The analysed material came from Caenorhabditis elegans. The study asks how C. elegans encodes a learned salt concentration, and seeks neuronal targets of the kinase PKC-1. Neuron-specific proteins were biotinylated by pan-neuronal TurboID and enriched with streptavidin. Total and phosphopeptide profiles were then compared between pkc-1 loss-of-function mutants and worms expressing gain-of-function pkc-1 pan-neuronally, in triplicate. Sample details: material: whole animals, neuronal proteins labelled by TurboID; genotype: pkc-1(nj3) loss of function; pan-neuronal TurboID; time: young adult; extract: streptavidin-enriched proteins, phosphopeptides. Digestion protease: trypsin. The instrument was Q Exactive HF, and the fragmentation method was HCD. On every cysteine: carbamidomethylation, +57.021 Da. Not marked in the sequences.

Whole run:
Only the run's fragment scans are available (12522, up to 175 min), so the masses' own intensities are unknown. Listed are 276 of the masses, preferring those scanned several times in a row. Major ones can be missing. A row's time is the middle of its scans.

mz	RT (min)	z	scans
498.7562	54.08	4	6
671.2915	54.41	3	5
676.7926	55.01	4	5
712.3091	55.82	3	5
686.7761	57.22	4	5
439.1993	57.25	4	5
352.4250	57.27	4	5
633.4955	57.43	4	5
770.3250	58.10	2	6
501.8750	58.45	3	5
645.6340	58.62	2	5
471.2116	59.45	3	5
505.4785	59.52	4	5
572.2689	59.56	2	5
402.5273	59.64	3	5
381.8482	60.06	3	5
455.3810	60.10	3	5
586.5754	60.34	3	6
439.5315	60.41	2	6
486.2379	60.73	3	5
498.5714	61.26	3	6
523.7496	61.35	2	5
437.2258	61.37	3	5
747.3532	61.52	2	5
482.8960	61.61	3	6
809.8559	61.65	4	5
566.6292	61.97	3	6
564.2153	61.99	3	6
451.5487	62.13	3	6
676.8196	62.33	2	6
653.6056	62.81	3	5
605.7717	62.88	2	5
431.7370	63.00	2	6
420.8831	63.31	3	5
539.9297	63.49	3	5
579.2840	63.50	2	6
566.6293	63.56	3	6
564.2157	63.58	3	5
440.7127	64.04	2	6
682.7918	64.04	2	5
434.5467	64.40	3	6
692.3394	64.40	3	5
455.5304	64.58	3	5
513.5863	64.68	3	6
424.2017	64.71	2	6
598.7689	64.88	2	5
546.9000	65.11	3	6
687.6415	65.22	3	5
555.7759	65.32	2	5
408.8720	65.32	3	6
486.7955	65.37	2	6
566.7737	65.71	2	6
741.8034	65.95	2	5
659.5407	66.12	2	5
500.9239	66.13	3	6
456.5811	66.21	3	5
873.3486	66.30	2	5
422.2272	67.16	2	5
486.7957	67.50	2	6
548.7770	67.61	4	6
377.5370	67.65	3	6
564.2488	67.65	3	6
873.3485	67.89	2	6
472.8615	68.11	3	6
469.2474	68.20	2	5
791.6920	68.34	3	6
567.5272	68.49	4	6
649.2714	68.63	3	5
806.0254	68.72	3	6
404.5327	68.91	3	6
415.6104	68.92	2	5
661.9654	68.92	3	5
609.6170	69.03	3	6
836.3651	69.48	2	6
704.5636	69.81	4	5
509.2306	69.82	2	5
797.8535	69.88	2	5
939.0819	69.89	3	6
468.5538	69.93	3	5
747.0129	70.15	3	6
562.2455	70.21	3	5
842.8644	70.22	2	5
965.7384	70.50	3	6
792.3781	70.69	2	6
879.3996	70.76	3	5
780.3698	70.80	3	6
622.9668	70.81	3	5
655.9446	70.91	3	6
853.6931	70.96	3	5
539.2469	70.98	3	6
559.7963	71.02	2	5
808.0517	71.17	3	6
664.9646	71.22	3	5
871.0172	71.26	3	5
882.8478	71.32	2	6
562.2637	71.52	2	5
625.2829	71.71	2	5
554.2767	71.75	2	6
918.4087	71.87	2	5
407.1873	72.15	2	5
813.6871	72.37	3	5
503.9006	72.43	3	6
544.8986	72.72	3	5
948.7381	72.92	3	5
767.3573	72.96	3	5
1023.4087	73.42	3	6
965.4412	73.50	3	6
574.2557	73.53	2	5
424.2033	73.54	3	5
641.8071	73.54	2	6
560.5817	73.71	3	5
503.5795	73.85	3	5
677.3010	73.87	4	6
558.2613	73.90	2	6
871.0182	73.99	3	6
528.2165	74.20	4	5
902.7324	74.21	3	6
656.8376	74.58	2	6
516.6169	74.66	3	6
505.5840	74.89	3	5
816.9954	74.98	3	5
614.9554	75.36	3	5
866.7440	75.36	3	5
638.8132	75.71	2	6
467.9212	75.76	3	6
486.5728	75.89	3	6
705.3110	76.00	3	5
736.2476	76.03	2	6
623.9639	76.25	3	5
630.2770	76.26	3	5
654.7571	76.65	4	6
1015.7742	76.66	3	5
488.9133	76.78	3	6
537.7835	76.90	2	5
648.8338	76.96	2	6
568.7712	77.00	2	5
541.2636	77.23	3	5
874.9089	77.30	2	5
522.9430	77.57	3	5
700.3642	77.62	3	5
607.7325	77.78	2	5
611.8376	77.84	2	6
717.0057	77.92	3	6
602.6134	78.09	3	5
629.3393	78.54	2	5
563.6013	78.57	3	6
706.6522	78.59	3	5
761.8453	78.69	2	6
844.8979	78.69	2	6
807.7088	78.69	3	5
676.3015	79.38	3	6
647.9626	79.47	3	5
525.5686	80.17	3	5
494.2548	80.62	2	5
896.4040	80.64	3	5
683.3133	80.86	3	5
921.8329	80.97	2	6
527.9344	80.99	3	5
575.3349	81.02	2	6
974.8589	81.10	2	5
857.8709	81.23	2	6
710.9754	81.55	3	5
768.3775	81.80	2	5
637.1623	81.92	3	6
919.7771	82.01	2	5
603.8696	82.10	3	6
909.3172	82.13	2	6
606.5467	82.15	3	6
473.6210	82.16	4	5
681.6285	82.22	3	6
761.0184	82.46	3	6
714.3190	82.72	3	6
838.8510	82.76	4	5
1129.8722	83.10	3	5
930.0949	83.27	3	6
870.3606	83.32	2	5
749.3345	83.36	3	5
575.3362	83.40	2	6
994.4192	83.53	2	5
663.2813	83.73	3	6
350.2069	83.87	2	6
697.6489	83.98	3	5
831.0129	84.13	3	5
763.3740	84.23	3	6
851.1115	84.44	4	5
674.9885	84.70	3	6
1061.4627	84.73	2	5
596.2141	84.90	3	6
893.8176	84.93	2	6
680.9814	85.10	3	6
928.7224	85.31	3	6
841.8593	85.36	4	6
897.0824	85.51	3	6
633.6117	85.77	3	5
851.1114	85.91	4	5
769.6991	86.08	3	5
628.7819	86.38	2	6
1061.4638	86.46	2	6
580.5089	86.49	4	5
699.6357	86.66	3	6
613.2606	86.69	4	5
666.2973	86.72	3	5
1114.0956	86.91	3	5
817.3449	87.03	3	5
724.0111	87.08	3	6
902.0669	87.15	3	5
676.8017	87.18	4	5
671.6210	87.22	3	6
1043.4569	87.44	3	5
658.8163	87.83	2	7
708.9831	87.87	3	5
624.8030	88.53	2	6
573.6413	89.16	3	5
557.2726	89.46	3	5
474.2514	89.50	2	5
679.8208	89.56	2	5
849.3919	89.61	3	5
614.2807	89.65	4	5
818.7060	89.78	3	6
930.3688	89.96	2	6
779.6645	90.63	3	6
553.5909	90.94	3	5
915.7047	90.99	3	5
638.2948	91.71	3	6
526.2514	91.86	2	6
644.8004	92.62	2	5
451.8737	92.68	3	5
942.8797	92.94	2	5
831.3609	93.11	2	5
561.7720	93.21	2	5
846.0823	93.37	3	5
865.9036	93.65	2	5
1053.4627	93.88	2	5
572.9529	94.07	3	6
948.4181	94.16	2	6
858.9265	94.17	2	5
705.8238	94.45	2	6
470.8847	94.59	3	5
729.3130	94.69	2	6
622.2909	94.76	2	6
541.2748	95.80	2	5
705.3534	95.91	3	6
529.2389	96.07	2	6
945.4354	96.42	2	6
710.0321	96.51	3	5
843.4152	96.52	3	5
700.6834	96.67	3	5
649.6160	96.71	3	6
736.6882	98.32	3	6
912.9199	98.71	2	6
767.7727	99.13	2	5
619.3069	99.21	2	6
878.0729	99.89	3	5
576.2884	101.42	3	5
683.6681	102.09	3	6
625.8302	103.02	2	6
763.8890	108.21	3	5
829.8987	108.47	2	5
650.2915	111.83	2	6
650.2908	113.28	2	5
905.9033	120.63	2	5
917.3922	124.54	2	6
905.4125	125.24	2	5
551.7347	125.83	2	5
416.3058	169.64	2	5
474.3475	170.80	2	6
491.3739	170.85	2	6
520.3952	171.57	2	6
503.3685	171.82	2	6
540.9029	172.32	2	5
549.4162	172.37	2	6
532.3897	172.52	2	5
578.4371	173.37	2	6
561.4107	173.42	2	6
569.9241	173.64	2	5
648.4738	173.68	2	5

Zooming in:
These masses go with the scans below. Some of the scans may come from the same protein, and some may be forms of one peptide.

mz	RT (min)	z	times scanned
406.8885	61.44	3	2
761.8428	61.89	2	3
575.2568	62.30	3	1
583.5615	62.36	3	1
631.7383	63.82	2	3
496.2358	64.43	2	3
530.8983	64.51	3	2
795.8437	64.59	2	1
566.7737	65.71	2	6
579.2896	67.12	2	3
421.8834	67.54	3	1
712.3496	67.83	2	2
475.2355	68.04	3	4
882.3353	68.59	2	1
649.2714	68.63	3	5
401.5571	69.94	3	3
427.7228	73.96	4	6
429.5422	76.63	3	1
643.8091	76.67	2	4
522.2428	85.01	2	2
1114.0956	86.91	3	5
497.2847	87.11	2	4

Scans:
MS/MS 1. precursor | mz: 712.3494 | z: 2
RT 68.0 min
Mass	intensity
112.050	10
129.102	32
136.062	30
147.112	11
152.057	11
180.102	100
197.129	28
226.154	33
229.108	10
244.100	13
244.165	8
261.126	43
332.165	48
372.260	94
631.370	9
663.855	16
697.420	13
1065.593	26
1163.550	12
Putative IDs:
1. LM[Oxidation]AVES[Phospho]PEVPKK, probability 0.90
Source protein: Moesin/ezrin/radixin homolog 1 (frm-1, G5EEG8)
Matched peaks: 147.11 is y1 | 372.26 is y3 | 697.42 is y6 | 1163.55 is y10 | 261.13 is b2 | 332.17 is b3 | 129.10 is y1-18 | 1065.59 is y10-98 | 197.13 is b2-64 | 226.15 is int PK

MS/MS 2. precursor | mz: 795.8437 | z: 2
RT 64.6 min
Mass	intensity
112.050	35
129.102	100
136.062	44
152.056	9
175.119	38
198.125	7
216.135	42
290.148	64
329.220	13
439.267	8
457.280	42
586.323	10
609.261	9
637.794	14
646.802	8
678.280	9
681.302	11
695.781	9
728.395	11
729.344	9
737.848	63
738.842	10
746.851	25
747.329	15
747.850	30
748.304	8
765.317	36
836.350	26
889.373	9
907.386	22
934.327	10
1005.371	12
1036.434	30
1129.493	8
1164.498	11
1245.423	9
Putative IDs:
1. LSKQEAASS[Phospho]FGDDR, probability 0.90
2. LSKQEAAS[Phospho]SFGDDR, probability 0.10
Source protein: Propionyl-CoA carboxylase alpha chain, mitochondrial (pcca-1, Q19842)
Matched peaks, assuming the first: 175.12 is y1 | 290.15 is y2 | 609.26 is y5 | 934.33 is y8 | 1005.37 is y9 | 695.78 is y12^2+ | 329.22 is b3 | 457.28 is b4 | 586.32 is b5 | 728.40 is b7 | 1129.49 is b10 | 678.28 is y6-98 | 765.32 is y7-98 | 836.35 is y8-98 | 907.39 is y9-98 | 1036.43 is y10-98 | 1164.50 is y11-98 | 1245.42 is y11-17 | 646.80 is y12-98^2+ | 439.27 is b4-18 | 746.85 is p-98^2+ | 198.13 is int SK-18 | 216.14 is int SK

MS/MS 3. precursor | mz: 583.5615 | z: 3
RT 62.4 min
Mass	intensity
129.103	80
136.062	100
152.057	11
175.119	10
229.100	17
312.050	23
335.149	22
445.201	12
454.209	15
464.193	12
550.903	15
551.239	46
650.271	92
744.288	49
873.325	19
Putative IDs:
1. S[Phospho]NSRDSDEKWECR, probability 0.55
2. SNS[Phospho]RDSDEKWECR, probability 0.25
3. SNSRDS[Phospho]DEKWECR, probability 0.15
Source protein: DUF1525 domain-containing protein (d1054.10, Q18943)
Matched peaks, assuming the first: 175.12 is y1 | 335.15 is y2 | 464.19 is y3 | 650.27 is y4 | 454.21 is y6^2+ | 445.20 is y6-18^2+ | 744.29 is b7-98 | 550.90 is p-98^3+

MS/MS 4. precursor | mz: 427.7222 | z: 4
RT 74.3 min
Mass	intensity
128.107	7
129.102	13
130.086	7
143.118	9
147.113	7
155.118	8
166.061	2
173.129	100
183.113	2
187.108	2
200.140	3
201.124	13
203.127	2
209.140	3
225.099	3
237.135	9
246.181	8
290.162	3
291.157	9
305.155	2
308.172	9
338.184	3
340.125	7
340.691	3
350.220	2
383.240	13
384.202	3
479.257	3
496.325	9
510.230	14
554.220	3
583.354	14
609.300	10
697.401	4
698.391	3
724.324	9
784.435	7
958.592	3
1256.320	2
Putative IDs:
1. TVAVHSDVDSNSLHVK, probability 0.99
Source protein: Propionyl-CoA carboxylase alpha chain, mitochondrial (pcca-1, Q19842)
Matched peaks: 147.11 is y1 | 246.18 is y2 | 383.24 is y3 | 496.33 is y4 | 583.35 is y5 | 697.40 is y6 | 784.44 is y7 | 201.12 is b2 | 129.10 is y1-18 | 130.09 is y1-17 | 340.69 is y6-17^2+ | 384.20 is y7-17^2+ | 183.11 is b2-18 | 173.13 is a2 | 209.14 is int VH-28 | 225.10 is int HS | 237.14 is int VH | 308.17 is int AVH | 338.18 is int SLH | 340.13 is int HSD | 350.22 is int LHV

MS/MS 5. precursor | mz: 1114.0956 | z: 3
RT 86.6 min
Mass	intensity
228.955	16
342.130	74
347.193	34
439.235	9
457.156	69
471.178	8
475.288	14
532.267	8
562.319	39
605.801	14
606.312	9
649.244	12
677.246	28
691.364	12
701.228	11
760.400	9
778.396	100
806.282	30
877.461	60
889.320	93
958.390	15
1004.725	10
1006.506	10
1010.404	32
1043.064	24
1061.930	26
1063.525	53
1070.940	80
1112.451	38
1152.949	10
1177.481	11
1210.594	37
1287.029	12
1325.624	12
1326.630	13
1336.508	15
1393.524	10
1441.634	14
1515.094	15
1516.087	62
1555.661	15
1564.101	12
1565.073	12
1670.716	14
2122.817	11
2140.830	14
Putative IDs:
1. VNPDEDGYET[Phospho]PEDEDDDDFGEVSESKAEK, probability 0.99
Source protein: Eukaryotic translation initiation factor 3 subunit C (eif-3.C, O02328)
Matched peaks: 347.19 is y3 | 475.29 is y4 | 562.32 is y5 | 691.36 is y6 | 778.40 is y7 | 877.46 is y8 | 439.24 is y8^2+ | 1006.51 is y9 | 1063.53 is y10 | 532.27 is y10^2+ | 1210.59 is y11 | 605.80 is y11^2+ | 1325.62 is y12 | 1555.66 is y14 | 1670.72 is y15 | 1070.94 is y19^2+ | 1393.52 is y24^2+ | 1043.06 is y27^3+ | 1061.93 is y19-18^2+ | 1112.45 is y20-98^2+ | 1287.03 is y23-98^2+ | 1515.09 is y27-98^2+ | 342.13 is int PDE | 457.16 is int PDED | 677.25 is int PDEDGY | 701.23 is int PEDEDD | 1326.63 is y12 13C

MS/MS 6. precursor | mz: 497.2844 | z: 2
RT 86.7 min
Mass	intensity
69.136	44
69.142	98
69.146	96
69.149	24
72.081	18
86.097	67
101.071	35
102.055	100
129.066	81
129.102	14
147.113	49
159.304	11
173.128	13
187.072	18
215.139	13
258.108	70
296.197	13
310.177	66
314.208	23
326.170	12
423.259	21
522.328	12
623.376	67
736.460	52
Putative IDs:
1. AGEITVLYK, probability 0.99
Source protein: Propionyl-CoA carboxylase alpha chain, mitochondrial (pcca-1, Q19842)
Matched peaks: 147.11 is y1 | 310.18 is y2 | 423.26 is y3 | 522.33 is y4 | 623.38 is y5 | 736.46 is y6 | 129.07 is b2 | 258.11 is b3 | 129.10 is y1-18 | 101.07 is a2 | 187.07 is int GE | 215.14 is int IT | 296.20 is int ITV-18 | 314.21 is int ITV | 72.08 is V immonium | 86.10 is L/I immonium | 102.06 is E immonium

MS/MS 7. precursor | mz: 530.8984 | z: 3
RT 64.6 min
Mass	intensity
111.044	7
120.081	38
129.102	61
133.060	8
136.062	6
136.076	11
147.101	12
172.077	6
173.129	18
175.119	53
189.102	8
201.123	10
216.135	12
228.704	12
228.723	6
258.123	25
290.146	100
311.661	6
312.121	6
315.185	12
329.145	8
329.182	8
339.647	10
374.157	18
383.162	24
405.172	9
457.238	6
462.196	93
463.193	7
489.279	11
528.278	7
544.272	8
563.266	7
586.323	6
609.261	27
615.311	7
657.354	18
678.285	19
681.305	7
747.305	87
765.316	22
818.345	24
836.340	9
The same neutral mass as scan 2, at another charge and at about the same time. Shared peaks include scan 2's b5, y1, y2 and y5.
Putative IDs:
1. LSKQEAASS[Phospho]FGDDR, probability 0.95
Source protein: Propionyl-CoA carboxylase alpha chain, mitochondrial (pcca-1, Q19842)
Matched peaks: 175.12 is y1 | 290.15 is y2 | 405.17 is y3 | 462.20 is y4 | 609.26 is y5 | 201.12 is b2 | 586.32 is b5 | 657.35 is b6 | 329.18 is b6^2+ | 678.29 is y6-98 | 339.65 is y6-98^2+ | 765.32 is y7-98 | 383.16 is y7-98^2+ | 173.13 is a2 | 216.14 is int SK | 329.15 is int QEA | 457.24 is int KQEA | 120.08 is F immonium

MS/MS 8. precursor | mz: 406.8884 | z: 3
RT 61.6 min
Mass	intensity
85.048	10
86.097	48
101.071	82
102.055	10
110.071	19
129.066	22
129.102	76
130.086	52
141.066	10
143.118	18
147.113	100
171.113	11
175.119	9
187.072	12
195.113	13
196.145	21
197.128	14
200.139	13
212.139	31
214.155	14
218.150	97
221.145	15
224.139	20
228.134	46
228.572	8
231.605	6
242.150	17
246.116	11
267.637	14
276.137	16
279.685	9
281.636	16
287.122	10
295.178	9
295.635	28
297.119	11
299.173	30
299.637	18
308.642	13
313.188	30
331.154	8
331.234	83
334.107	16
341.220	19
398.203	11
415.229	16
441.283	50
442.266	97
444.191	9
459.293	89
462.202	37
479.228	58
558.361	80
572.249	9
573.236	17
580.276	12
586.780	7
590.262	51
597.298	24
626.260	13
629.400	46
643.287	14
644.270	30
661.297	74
Putative IDs:
1. KM[Oxidation]GEQAVQLAK, probability 0.99
Source protein: Propionyl-CoA carboxylase alpha chain, mitochondrial (pcca-1, Q19842)
Matched peaks: 147.11 is y1 | 218.15 is y2 | 331.23 is y3 | 459.29 is y4 | 558.36 is y5 | 279.69 is y5^2+ | 629.40 is y6 | 276.14 is b2 | 462.20 is b4 | 231.61 is b4^2+ | 590.26 is b5 | 295.64 is b5^2+ | 661.30 is b6 | 331.15 is b6^2+ | 129.10 is y1-18 | 130.09 is y1-17 | 200.14 is y2-18 | 441.28 is y4-18 | 442.27 is y4-17 | 212.14 is b2-64 | 398.20 is b4-64 | 444.19 is b4-18 | 572.25 is b5-18 | 573.24 is b5-17 | 287.12 is b5-17^2+ | 597.30 is b6-64 | 643.29 is b6-18 | 644.27 is b6-17 | 143.12 is int AV-28 | 171.11 is int AV | 187.07 is int GE | 214.16 is int QL-28 | 228.13 is int VQ | 242.15 is int QL | 299.17 is int QAV | 313.19 is int QLA | 334.11 is int M[Oxidation]GE | 341.22 is int VQL | 86.10 is L/I immonium | 101.07 is Q immonium | 102.06 is E immonium

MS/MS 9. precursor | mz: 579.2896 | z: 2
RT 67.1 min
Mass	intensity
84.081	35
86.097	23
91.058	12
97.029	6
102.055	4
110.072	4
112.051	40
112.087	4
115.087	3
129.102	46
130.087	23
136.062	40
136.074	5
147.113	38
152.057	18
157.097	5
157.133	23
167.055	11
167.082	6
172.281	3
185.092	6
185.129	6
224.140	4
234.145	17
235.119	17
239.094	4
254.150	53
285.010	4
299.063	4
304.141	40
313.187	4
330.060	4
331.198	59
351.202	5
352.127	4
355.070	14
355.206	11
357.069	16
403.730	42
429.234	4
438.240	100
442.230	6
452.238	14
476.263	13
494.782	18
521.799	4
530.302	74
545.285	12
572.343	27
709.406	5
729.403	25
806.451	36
Putative IDs:
1. ALS[Phospho]PHIQPSK, probability 0.99
Source protein: Adducin-related protein 2 (add-2, Q20952)
Matched peaks: 147.11 is y1 | 234.15 is y2 | 331.20 is y3 | 572.34 is y5 | 709.41 is y6 | 355.21 is y6^2+ | 806.45 is y7 | 403.73 is y7^2+ | 185.13 is b2 | 352.13 is b3 | 129.10 is y1-18 | 130.09 is y1-17 | 313.19 is y3-18 | 442.23 is y4-17 | 438.24 is y8-98^2+ | 494.78 is y9-98^2+ | 254.15 is b3-98 | 351.20 is b4-98 | 729.40 is b7-98 | 157.13 is a2 | 530.30 is p-98^2+ | 157.10 is int PS-28 | 167.08 is int PS-18 | 185.09 is int PS | 235.12 is int PH | 476.26 is int PHIQ | 84.08 is K-17 immonium | 86.10 is L/I immonium | 110.07 is H immonium

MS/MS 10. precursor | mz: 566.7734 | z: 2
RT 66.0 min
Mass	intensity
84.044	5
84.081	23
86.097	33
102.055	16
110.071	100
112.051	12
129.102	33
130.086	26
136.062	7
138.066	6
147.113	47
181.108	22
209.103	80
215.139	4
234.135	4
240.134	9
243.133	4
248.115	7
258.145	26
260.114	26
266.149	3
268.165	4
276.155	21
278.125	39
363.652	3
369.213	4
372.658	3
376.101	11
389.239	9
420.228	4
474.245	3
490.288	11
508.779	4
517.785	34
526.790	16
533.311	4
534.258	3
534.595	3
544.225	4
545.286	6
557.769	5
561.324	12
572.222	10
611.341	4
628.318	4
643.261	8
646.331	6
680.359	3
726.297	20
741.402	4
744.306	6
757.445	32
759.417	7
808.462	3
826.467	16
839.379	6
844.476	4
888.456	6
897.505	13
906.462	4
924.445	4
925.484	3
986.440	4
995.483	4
Putative IDs:
1. HAS[Phospho]PVATLEK, probability 0.99
Source protein: Moesin/ezrin/radixin homolog 1 (frm-1, G5EEG8)
Matched peaks: 147.11 is y1 | 276.16 is y2 | 389.24 is y3 | 490.29 is y4 | 561.32 is y5 | 757.45 is y7 | 924.45 is y8 | 995.48 is y9 | 209.10 is b2 | 376.10 is b3 | 572.22 is b5 | 643.26 is b6 | 744.31 is b7 | 372.66 is b7^2+ | 986.44 is b9 | 129.10 is y1-18 | 130.09 is y1-17 | 258.15 is y2-18 | 826.47 is y8-98 | 897.51 is y9-98 | 278.13 is b3-98 | 474.25 is b5-98 | 545.29 is b6-98 | 646.33 is b7-98 | 726.30 is b7-18 | 363.65 is b7-18^2+ | 759.42 is b8-98 | 839.38 is b8-18 | 888.46 is b9-98 | 181.11 is a2 | 544.23 is a5 | 517.79 is p-98^2+ | 557.77 is p-18^2+ | 215.14 is int TL | 243.13 is int LE | 268.17 is int PVA | 369.21 is int PVAT | 611.34 is int PVATLE | 84.04 is E-18 immonium | 84.08 is K-17 immonium | 86.10 is L/I immonium | 102.06 is E immonium | 110.07 is H immonium

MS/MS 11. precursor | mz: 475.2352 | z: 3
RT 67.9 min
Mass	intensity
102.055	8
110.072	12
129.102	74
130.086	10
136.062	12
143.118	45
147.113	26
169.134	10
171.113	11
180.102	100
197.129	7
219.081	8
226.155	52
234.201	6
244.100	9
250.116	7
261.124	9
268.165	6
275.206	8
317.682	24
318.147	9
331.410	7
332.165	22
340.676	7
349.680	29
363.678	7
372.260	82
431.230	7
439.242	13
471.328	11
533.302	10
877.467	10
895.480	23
The same neutral mass as scan 1, at another charge and at about the same time. Recurring here: that scan's b2, b3, y1 and y3.
Putative IDs:
1. LM[Oxidation]AVES[Phospho]PEVPKK, probability 0.99
Source protein: Moesin/ezrin/radixin homolog 1 (frm-1, G5EEG8)
Matched peaks: 147.11 is y1 | 275.21 is y2 | 372.26 is y3 | 471.33 is y4 | 261.12 is b2 | 332.17 is b3 | 431.23 is b4 | 129.10 is y1-18 | 130.09 is y1-17 | 895.48 is y8-98 | 533.30 is y10-98^2+ | 197.13 is b2-64 | 268.17 is b3-64 | 318.15 is int M[Oxidation]AV | 102.06 is E immonium

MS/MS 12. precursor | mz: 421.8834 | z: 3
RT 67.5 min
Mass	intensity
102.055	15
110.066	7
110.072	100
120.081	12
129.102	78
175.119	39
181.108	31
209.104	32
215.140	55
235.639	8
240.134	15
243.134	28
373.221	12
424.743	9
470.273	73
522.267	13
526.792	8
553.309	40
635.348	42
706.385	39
Putative IDs:
1. IEIEKT[Phospho]PPTR, probability 0.99
Source protein: Serine/threonine-protein kinase WNK (wnk-1, X5M5N0)
Matched peaks: 175.12 is y1 | 373.22 is y3 | 470.27 is y4 | 235.64 is y4^2+ | 243.13 is b2 | 553.31 is y5-98 | 526.79 is y9-98^2+ | 215.14 is a2 | 102.06 is E immonium

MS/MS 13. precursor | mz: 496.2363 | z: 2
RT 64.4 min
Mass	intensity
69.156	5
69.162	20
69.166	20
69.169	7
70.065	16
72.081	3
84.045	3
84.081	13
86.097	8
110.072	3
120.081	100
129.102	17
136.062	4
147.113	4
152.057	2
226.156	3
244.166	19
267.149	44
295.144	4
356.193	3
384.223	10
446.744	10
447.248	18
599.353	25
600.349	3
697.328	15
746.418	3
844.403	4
Putative IDs:
1. FFSKAS[Phospho]PK, probability 0.95
Source protein: Moesin/ezrin/radixin homolog 1 (frm-1, G5EEG8)
Matched peaks: 147.11 is y1 | 244.17 is y2 | 697.33 is y6 | 844.40 is y7 | 295.14 is b2 | 129.10 is y1-18 | 226.16 is y2-18 | 384.22 is y4-98 | 599.35 is y6-98 | 746.42 is y7-98 | 267.15 is a2 | 447.25 is p-98^2+ | 70.07 is P immonium | 84.08 is K-17 immonium | 120.08 is F immonium

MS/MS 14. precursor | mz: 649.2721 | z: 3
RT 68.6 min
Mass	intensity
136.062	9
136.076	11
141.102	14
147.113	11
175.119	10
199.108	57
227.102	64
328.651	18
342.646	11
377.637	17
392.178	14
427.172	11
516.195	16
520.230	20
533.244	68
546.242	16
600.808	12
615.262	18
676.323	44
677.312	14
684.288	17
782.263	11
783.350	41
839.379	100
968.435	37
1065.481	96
Putative IDs:
1. APS[Phospho]HDGHVPEYGVNCAR, probability 0.99
Source protein: Probable 3',5'-cyclic-AMP phosphodiesterase pde-4 (pde-4, Q22000)
Matched peaks: 175.12 is y1 | 520.23 is y4 | 676.32 is y6 | 839.38 is y7 | 968.44 is y8 | 1065.48 is y9 | 533.24 is y9^2+ | 782.26 is b7 | 684.29 is b7-98 | 342.65 is b7-98^2+ | 783.35 is b8-98 | 392.18 is b8-98^2+ | 141.10 is a2 | 199.11 is int PE-28 | 227.10 is int PE | 136.08 is Y immonium

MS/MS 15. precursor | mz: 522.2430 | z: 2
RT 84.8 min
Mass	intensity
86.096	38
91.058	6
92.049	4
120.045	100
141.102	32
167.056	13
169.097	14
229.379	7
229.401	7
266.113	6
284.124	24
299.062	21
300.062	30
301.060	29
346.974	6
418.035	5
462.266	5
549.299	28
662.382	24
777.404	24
Putative IDs:
1. S[Phospho]VDLSSISR, probability 0.99
Source protein: Uncharacterized protein (CELE_ZK1058.9, C9IY21)
Matched peaks: 462.27 is y4 | 549.30 is y5 | 662.38 is y6 | 777.40 is y7 | 169.10 is b2-98 | 284.12 is b3-98 | 86.10 is L/I immonium

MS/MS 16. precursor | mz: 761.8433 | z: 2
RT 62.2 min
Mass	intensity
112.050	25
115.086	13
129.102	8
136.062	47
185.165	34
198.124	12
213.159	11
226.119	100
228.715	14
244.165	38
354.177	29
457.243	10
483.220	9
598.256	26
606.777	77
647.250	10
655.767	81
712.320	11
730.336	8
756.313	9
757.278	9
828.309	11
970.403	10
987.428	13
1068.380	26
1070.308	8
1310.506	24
Putative IDs:
1. VLPQQEASDSGS[Phospho]PK, probability 0.75
2. VLPQQEASDS[Phospho]GSPK, probability 0.20
Source protein: Moesin/ezrin/radixin homolog 1 (frm-1, G5EEG8)
Matched peaks, assuming the first: 244.17 is y2 | 757.28 is y7 | 828.31 is y8 | 1310.51 is y12 | 655.77 is y12^2+ | 712.32 is y13^2+ | 213.16 is b2 | 129.10 is y1-18 | 457.24 is y5-98 | 730.34 is y8-98 | 987.43 is y10-98 | 1068.38 is y10-17 | 606.78 is y12-98^2+ | 647.25 is y12-17^2+ | 185.17 is a2 | 198.12 is int PQ-28 | 226.12 is int PQ | 354.18 is int PQQ | 483.22 is int PQQE

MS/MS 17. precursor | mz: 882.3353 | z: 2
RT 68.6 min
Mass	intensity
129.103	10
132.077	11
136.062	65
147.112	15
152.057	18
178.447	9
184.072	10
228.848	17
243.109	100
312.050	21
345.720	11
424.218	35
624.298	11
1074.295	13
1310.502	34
Putative IDs:
1. GGQIDES[Phospho]DEEAEYNK, probability 0.90
Source protein: Protein KRI1 homolog (CELE_F54C9.9, Q20760)
Matched peaks: 147.11 is y1 | 424.22 is y3 | 624.30 is y5 | 243.11 is b3 | 129.10 is y1-18 | 1310.50 is y11-98

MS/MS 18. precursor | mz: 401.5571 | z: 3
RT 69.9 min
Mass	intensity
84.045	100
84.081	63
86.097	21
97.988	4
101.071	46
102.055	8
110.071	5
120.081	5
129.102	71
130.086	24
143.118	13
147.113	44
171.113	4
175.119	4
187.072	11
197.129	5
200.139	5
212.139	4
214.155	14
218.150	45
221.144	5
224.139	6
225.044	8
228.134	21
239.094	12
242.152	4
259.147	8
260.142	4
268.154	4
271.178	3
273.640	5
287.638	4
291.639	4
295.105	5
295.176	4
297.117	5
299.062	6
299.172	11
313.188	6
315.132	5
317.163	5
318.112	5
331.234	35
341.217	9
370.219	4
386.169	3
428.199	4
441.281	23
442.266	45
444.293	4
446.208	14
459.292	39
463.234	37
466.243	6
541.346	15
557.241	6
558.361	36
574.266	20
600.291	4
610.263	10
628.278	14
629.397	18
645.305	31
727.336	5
Compared with scan 8, the neutral mass is about 15.99 Da lighter. Recurring here: that scan's y1, y2, y3, y4, y5 and y6. Shifted by that mass, divided by the ion's charge: that scan's b2 to 260.14, b4 to 446.21, b5 to 574.27, b5^2+ to 287.64, b6 to 645.31.
Putative IDs:
1. KMGEQAVQLAK, probability 0.99
Source protein: Propionyl-CoA carboxylase alpha chain, mitochondrial (pcca-1, Q19842)
Matched peaks: 147.11 is y1 | 218.15 is y2 | 331.23 is y3 | 459.29 is y4 | 558.36 is y5 | 629.40 is y6 | 260.14 is b2 | 317.16 is b3 | 446.21 is b4 | 574.27 is b5 | 287.64 is b5^2+ | 645.31 is b6 | 129.10 is y1-18 | 130.09 is y1-17 | 200.14 is y2-18 | 441.28 is y4-18 | 442.27 is y4-17 | 428.20 is b4-18 | 557.24 is b5-17 | 628.28 is b6-17 | 143.12 is int AV-28 | 171.11 is int AV | 187.07 is int GE | 214.16 is int QL-28 | 228.13 is int VQ | 242.15 is int QL | 297.12 is int GEQ-18 | 299.17 is int QAV | 313.19 is int QLA | 315.13 is int GEQ | 318.11 is int MGE | 341.22 is int VQL | 386.17 is int GEQA | 84.05 is E-18 immonium | 84.08 is K-17 immonium | 86.10 is L/I immonium | 101.07 is Q immonium | 102.06 is E immonium

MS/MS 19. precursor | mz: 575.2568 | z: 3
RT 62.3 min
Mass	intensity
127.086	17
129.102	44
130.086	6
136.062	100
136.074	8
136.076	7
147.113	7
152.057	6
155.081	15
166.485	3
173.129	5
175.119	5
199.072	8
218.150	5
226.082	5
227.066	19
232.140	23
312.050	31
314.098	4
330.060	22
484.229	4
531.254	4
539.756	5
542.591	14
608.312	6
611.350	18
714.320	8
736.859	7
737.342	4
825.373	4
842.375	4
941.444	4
Putative IDs:
1. GPNS[Phospho]PIHVQTEHDGR, probability 0.99
Source protein: SHSP domain-containing protein (hsp-43, B0M0L8)
Matched peaks: 175.12 is y1 | 232.14 is y2 | 484.23 is y4 | 714.32 is y6 | 842.38 is y7 | 941.44 is y8 | 539.76 is y9^2+ | 155.08 is b2 | 127.09 is a2

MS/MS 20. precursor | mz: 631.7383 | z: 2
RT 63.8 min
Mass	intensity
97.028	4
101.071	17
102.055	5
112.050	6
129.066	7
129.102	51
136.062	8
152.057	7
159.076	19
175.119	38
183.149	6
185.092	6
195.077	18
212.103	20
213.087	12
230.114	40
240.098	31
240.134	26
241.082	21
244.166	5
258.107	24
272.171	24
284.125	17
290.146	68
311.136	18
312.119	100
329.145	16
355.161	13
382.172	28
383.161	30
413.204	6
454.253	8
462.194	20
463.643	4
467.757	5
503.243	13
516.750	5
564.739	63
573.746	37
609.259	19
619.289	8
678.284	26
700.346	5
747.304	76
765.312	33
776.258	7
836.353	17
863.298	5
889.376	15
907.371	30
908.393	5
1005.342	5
Compared with scan 2, the neutral mass is about 328.21 Da lighter. Recurring here: that scan's y1, y2 and y5. Moved by the same mass: that scan's b5 to 258.11 (b2 here).
Putative IDs:
1. QEAASS[Phospho]FGDDR, probability 0.98
Source protein: Propionyl-CoA carboxylase alpha chain, mitochondrial (pcca-1, Q19842)
Matched peaks: 175.12 is y1 | 290.15 is y2 | 462.19 is y4 | 609.26 is y5 | 776.26 is y6 | 863.30 is y7 | 258.11 is b2 | 329.15 is b3 | 678.28 is y6-98 | 765.31 is y7-98 | 836.35 is y8-98 | 240.10 is b2-18 | 241.08 is b2-17 | 311.14 is b3-18 | 312.12 is b3-17 | 382.17 is b4-18 | 383.16 is b4-17 | 101.07 is a1 | 230.11 is a2 | 159.08 is int AS | 102.06 is E immonium

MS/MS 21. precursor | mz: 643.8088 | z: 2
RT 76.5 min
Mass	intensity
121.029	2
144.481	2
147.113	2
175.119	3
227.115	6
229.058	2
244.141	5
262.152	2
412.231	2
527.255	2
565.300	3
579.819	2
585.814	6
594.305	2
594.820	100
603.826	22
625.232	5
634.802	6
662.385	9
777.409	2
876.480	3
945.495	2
Putative IDs:
1. SRS[Phospho]VDLSSISR, probability 0.98
Source protein: Uncharacterized protein (CELE_ZK1058.9, C9IY21)
Matched peaks: 175.12 is y1 | 262.15 is y2 | 662.39 is y6 | 777.41 is y7 | 876.48 is y8 | 244.14 is b2 | 625.23 is b5 | 945.50 is y9-98 | 227.12 is b2-17 | 412.23 is b4-98 | 527.26 is b5-98 | 594.82 is p-98^2+ | 634.80 is p-18^2+

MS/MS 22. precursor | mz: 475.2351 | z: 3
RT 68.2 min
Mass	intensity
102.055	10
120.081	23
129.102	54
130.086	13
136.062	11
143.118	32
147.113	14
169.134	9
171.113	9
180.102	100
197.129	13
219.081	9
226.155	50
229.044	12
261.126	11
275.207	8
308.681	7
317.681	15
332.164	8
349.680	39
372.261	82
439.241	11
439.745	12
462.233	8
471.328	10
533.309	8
The same precursor as scan 11 and at about the same time. Shared peaks include that scan's b2, b3, y1, y2, y3 and y4.
Putative IDs:
1. LM[Oxidation]AVES[Phospho]PEVPKK, probability 0.99
Source protein: Moesin/ezrin/radixin homolog 1 (frm-1, G5EEG8)
Matched peaks: 147.11 is y1 | 275.21 is y2 | 372.26 is y3 | 471.33 is y4 | 261.13 is b2 | 332.16 is b3 | 129.10 is y1-18 | 130.09 is y1-17 | 197.13 is b2-64 | 102.06 is E immonium

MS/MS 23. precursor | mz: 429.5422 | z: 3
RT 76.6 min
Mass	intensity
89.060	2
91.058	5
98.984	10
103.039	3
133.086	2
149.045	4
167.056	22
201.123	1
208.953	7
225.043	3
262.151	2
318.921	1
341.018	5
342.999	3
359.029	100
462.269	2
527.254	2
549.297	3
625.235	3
Putative IDs:
1. S[Phospho]RSVDLSSISR, probability 0.55
2. SRS[Phospho]VDLSSISR, probability 0.35
Source protein: Uncharacterized protein (CELE_ZK1058.9, C9IY21)
Matched peaks, assuming the first: 262.15 is y2 | 462.27 is y4 | 549.30 is y5 | 625.24 is b5 | 527.25 is b5-98

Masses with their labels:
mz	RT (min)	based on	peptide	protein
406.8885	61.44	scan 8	KM[Oxidation]GEQAVQLAK	pcca-1
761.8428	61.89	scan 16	VLPQQEASDSGS[Phospho]PK (site uncertain)	frm-1
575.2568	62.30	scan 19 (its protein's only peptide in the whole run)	GPNS[Phospho]PIHVQTEHDGR	hsp-43 (rests on one peptide)
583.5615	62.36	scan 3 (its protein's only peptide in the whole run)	S[Phospho]NSRDSDEKWECR (site uncertain)	DUF1525 domain-containing protein (Q18943) (rests on one peptide)
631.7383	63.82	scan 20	QEAASS[Phospho]FGDDR	pcca-1
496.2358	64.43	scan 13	FFSKAS[Phospho]PK	frm-1
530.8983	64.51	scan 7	LSKQEAASS[Phospho]FGDDR	pcca-1
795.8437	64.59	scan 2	LSKQEAASS[Phospho]FGDDR (site uncertain)	pcca-1
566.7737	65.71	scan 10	HAS[Phospho]PVATLEK	frm-1
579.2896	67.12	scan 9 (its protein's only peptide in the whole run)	ALS[Phospho]PHIQPSK	add-2 (rests on one peptide)
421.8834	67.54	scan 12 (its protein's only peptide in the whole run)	IEIEKT[Phospho]PPTR	wnk-1 (rests on one peptide)
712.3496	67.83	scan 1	LM[Oxidation]AVES[Phospho]PEVPKK	frm-1
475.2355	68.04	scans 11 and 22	LM[Oxidation]AVES[Phospho]PEVPKK	frm-1
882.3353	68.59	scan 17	GGQIDES[Phospho]DEEAEYNK	Protein KRI1 homolog (Q20760)
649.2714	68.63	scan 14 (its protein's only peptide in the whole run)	APS[Phospho]HDGHVPEYGVNCAR	pde-4 (rests on one peptide)
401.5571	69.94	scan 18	KMGEQAVQLAK	pcca-1
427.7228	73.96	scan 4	TVAVHSDVDSNSLHVK	pcca-1
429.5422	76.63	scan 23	S[Phospho]RSVDLSSISR (site uncertain)	Uncharacterized protein (C9IY21)
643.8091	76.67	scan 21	SRS[Phospho]VDLSSISR	Uncharacterized protein (C9IY21)
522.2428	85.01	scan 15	S[Phospho]VDLSSISR	Uncharacterized protein (C9IY21)
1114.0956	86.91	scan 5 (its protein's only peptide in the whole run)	VNPDEDGYET[Phospho]PEDEDDDDFGEVSESKAEK	eif-3.C (rests on one peptide)
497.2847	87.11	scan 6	AGEITVLYK	pcca-1

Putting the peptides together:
- Scans 1, 10, 11, 13, 16 and 22: 4 peptides of Moesin/ezrin/radixin homolog 1 (frm-1, G5EEG8). These scans cover residues 897-908, 1345-1354, 3775-3788 and 3800-3807 of its 4648 residues.
- Scans 2, 4, 6, 7, 8, 18 and 20: 5 peptides of Propionyl-CoA carboxylase alpha chain, mitochondrial (pcca-1, Q19842). These scans cover residues 75-90, 230-243, 301-311 and 618-626 of its 724 residues.
- Scans 15, 21 and 23: 2 peptides of Uncharacterized protein (CELE_ZK1058.9, C9IY21). These scans cover residues 100-110 of its 312 residues.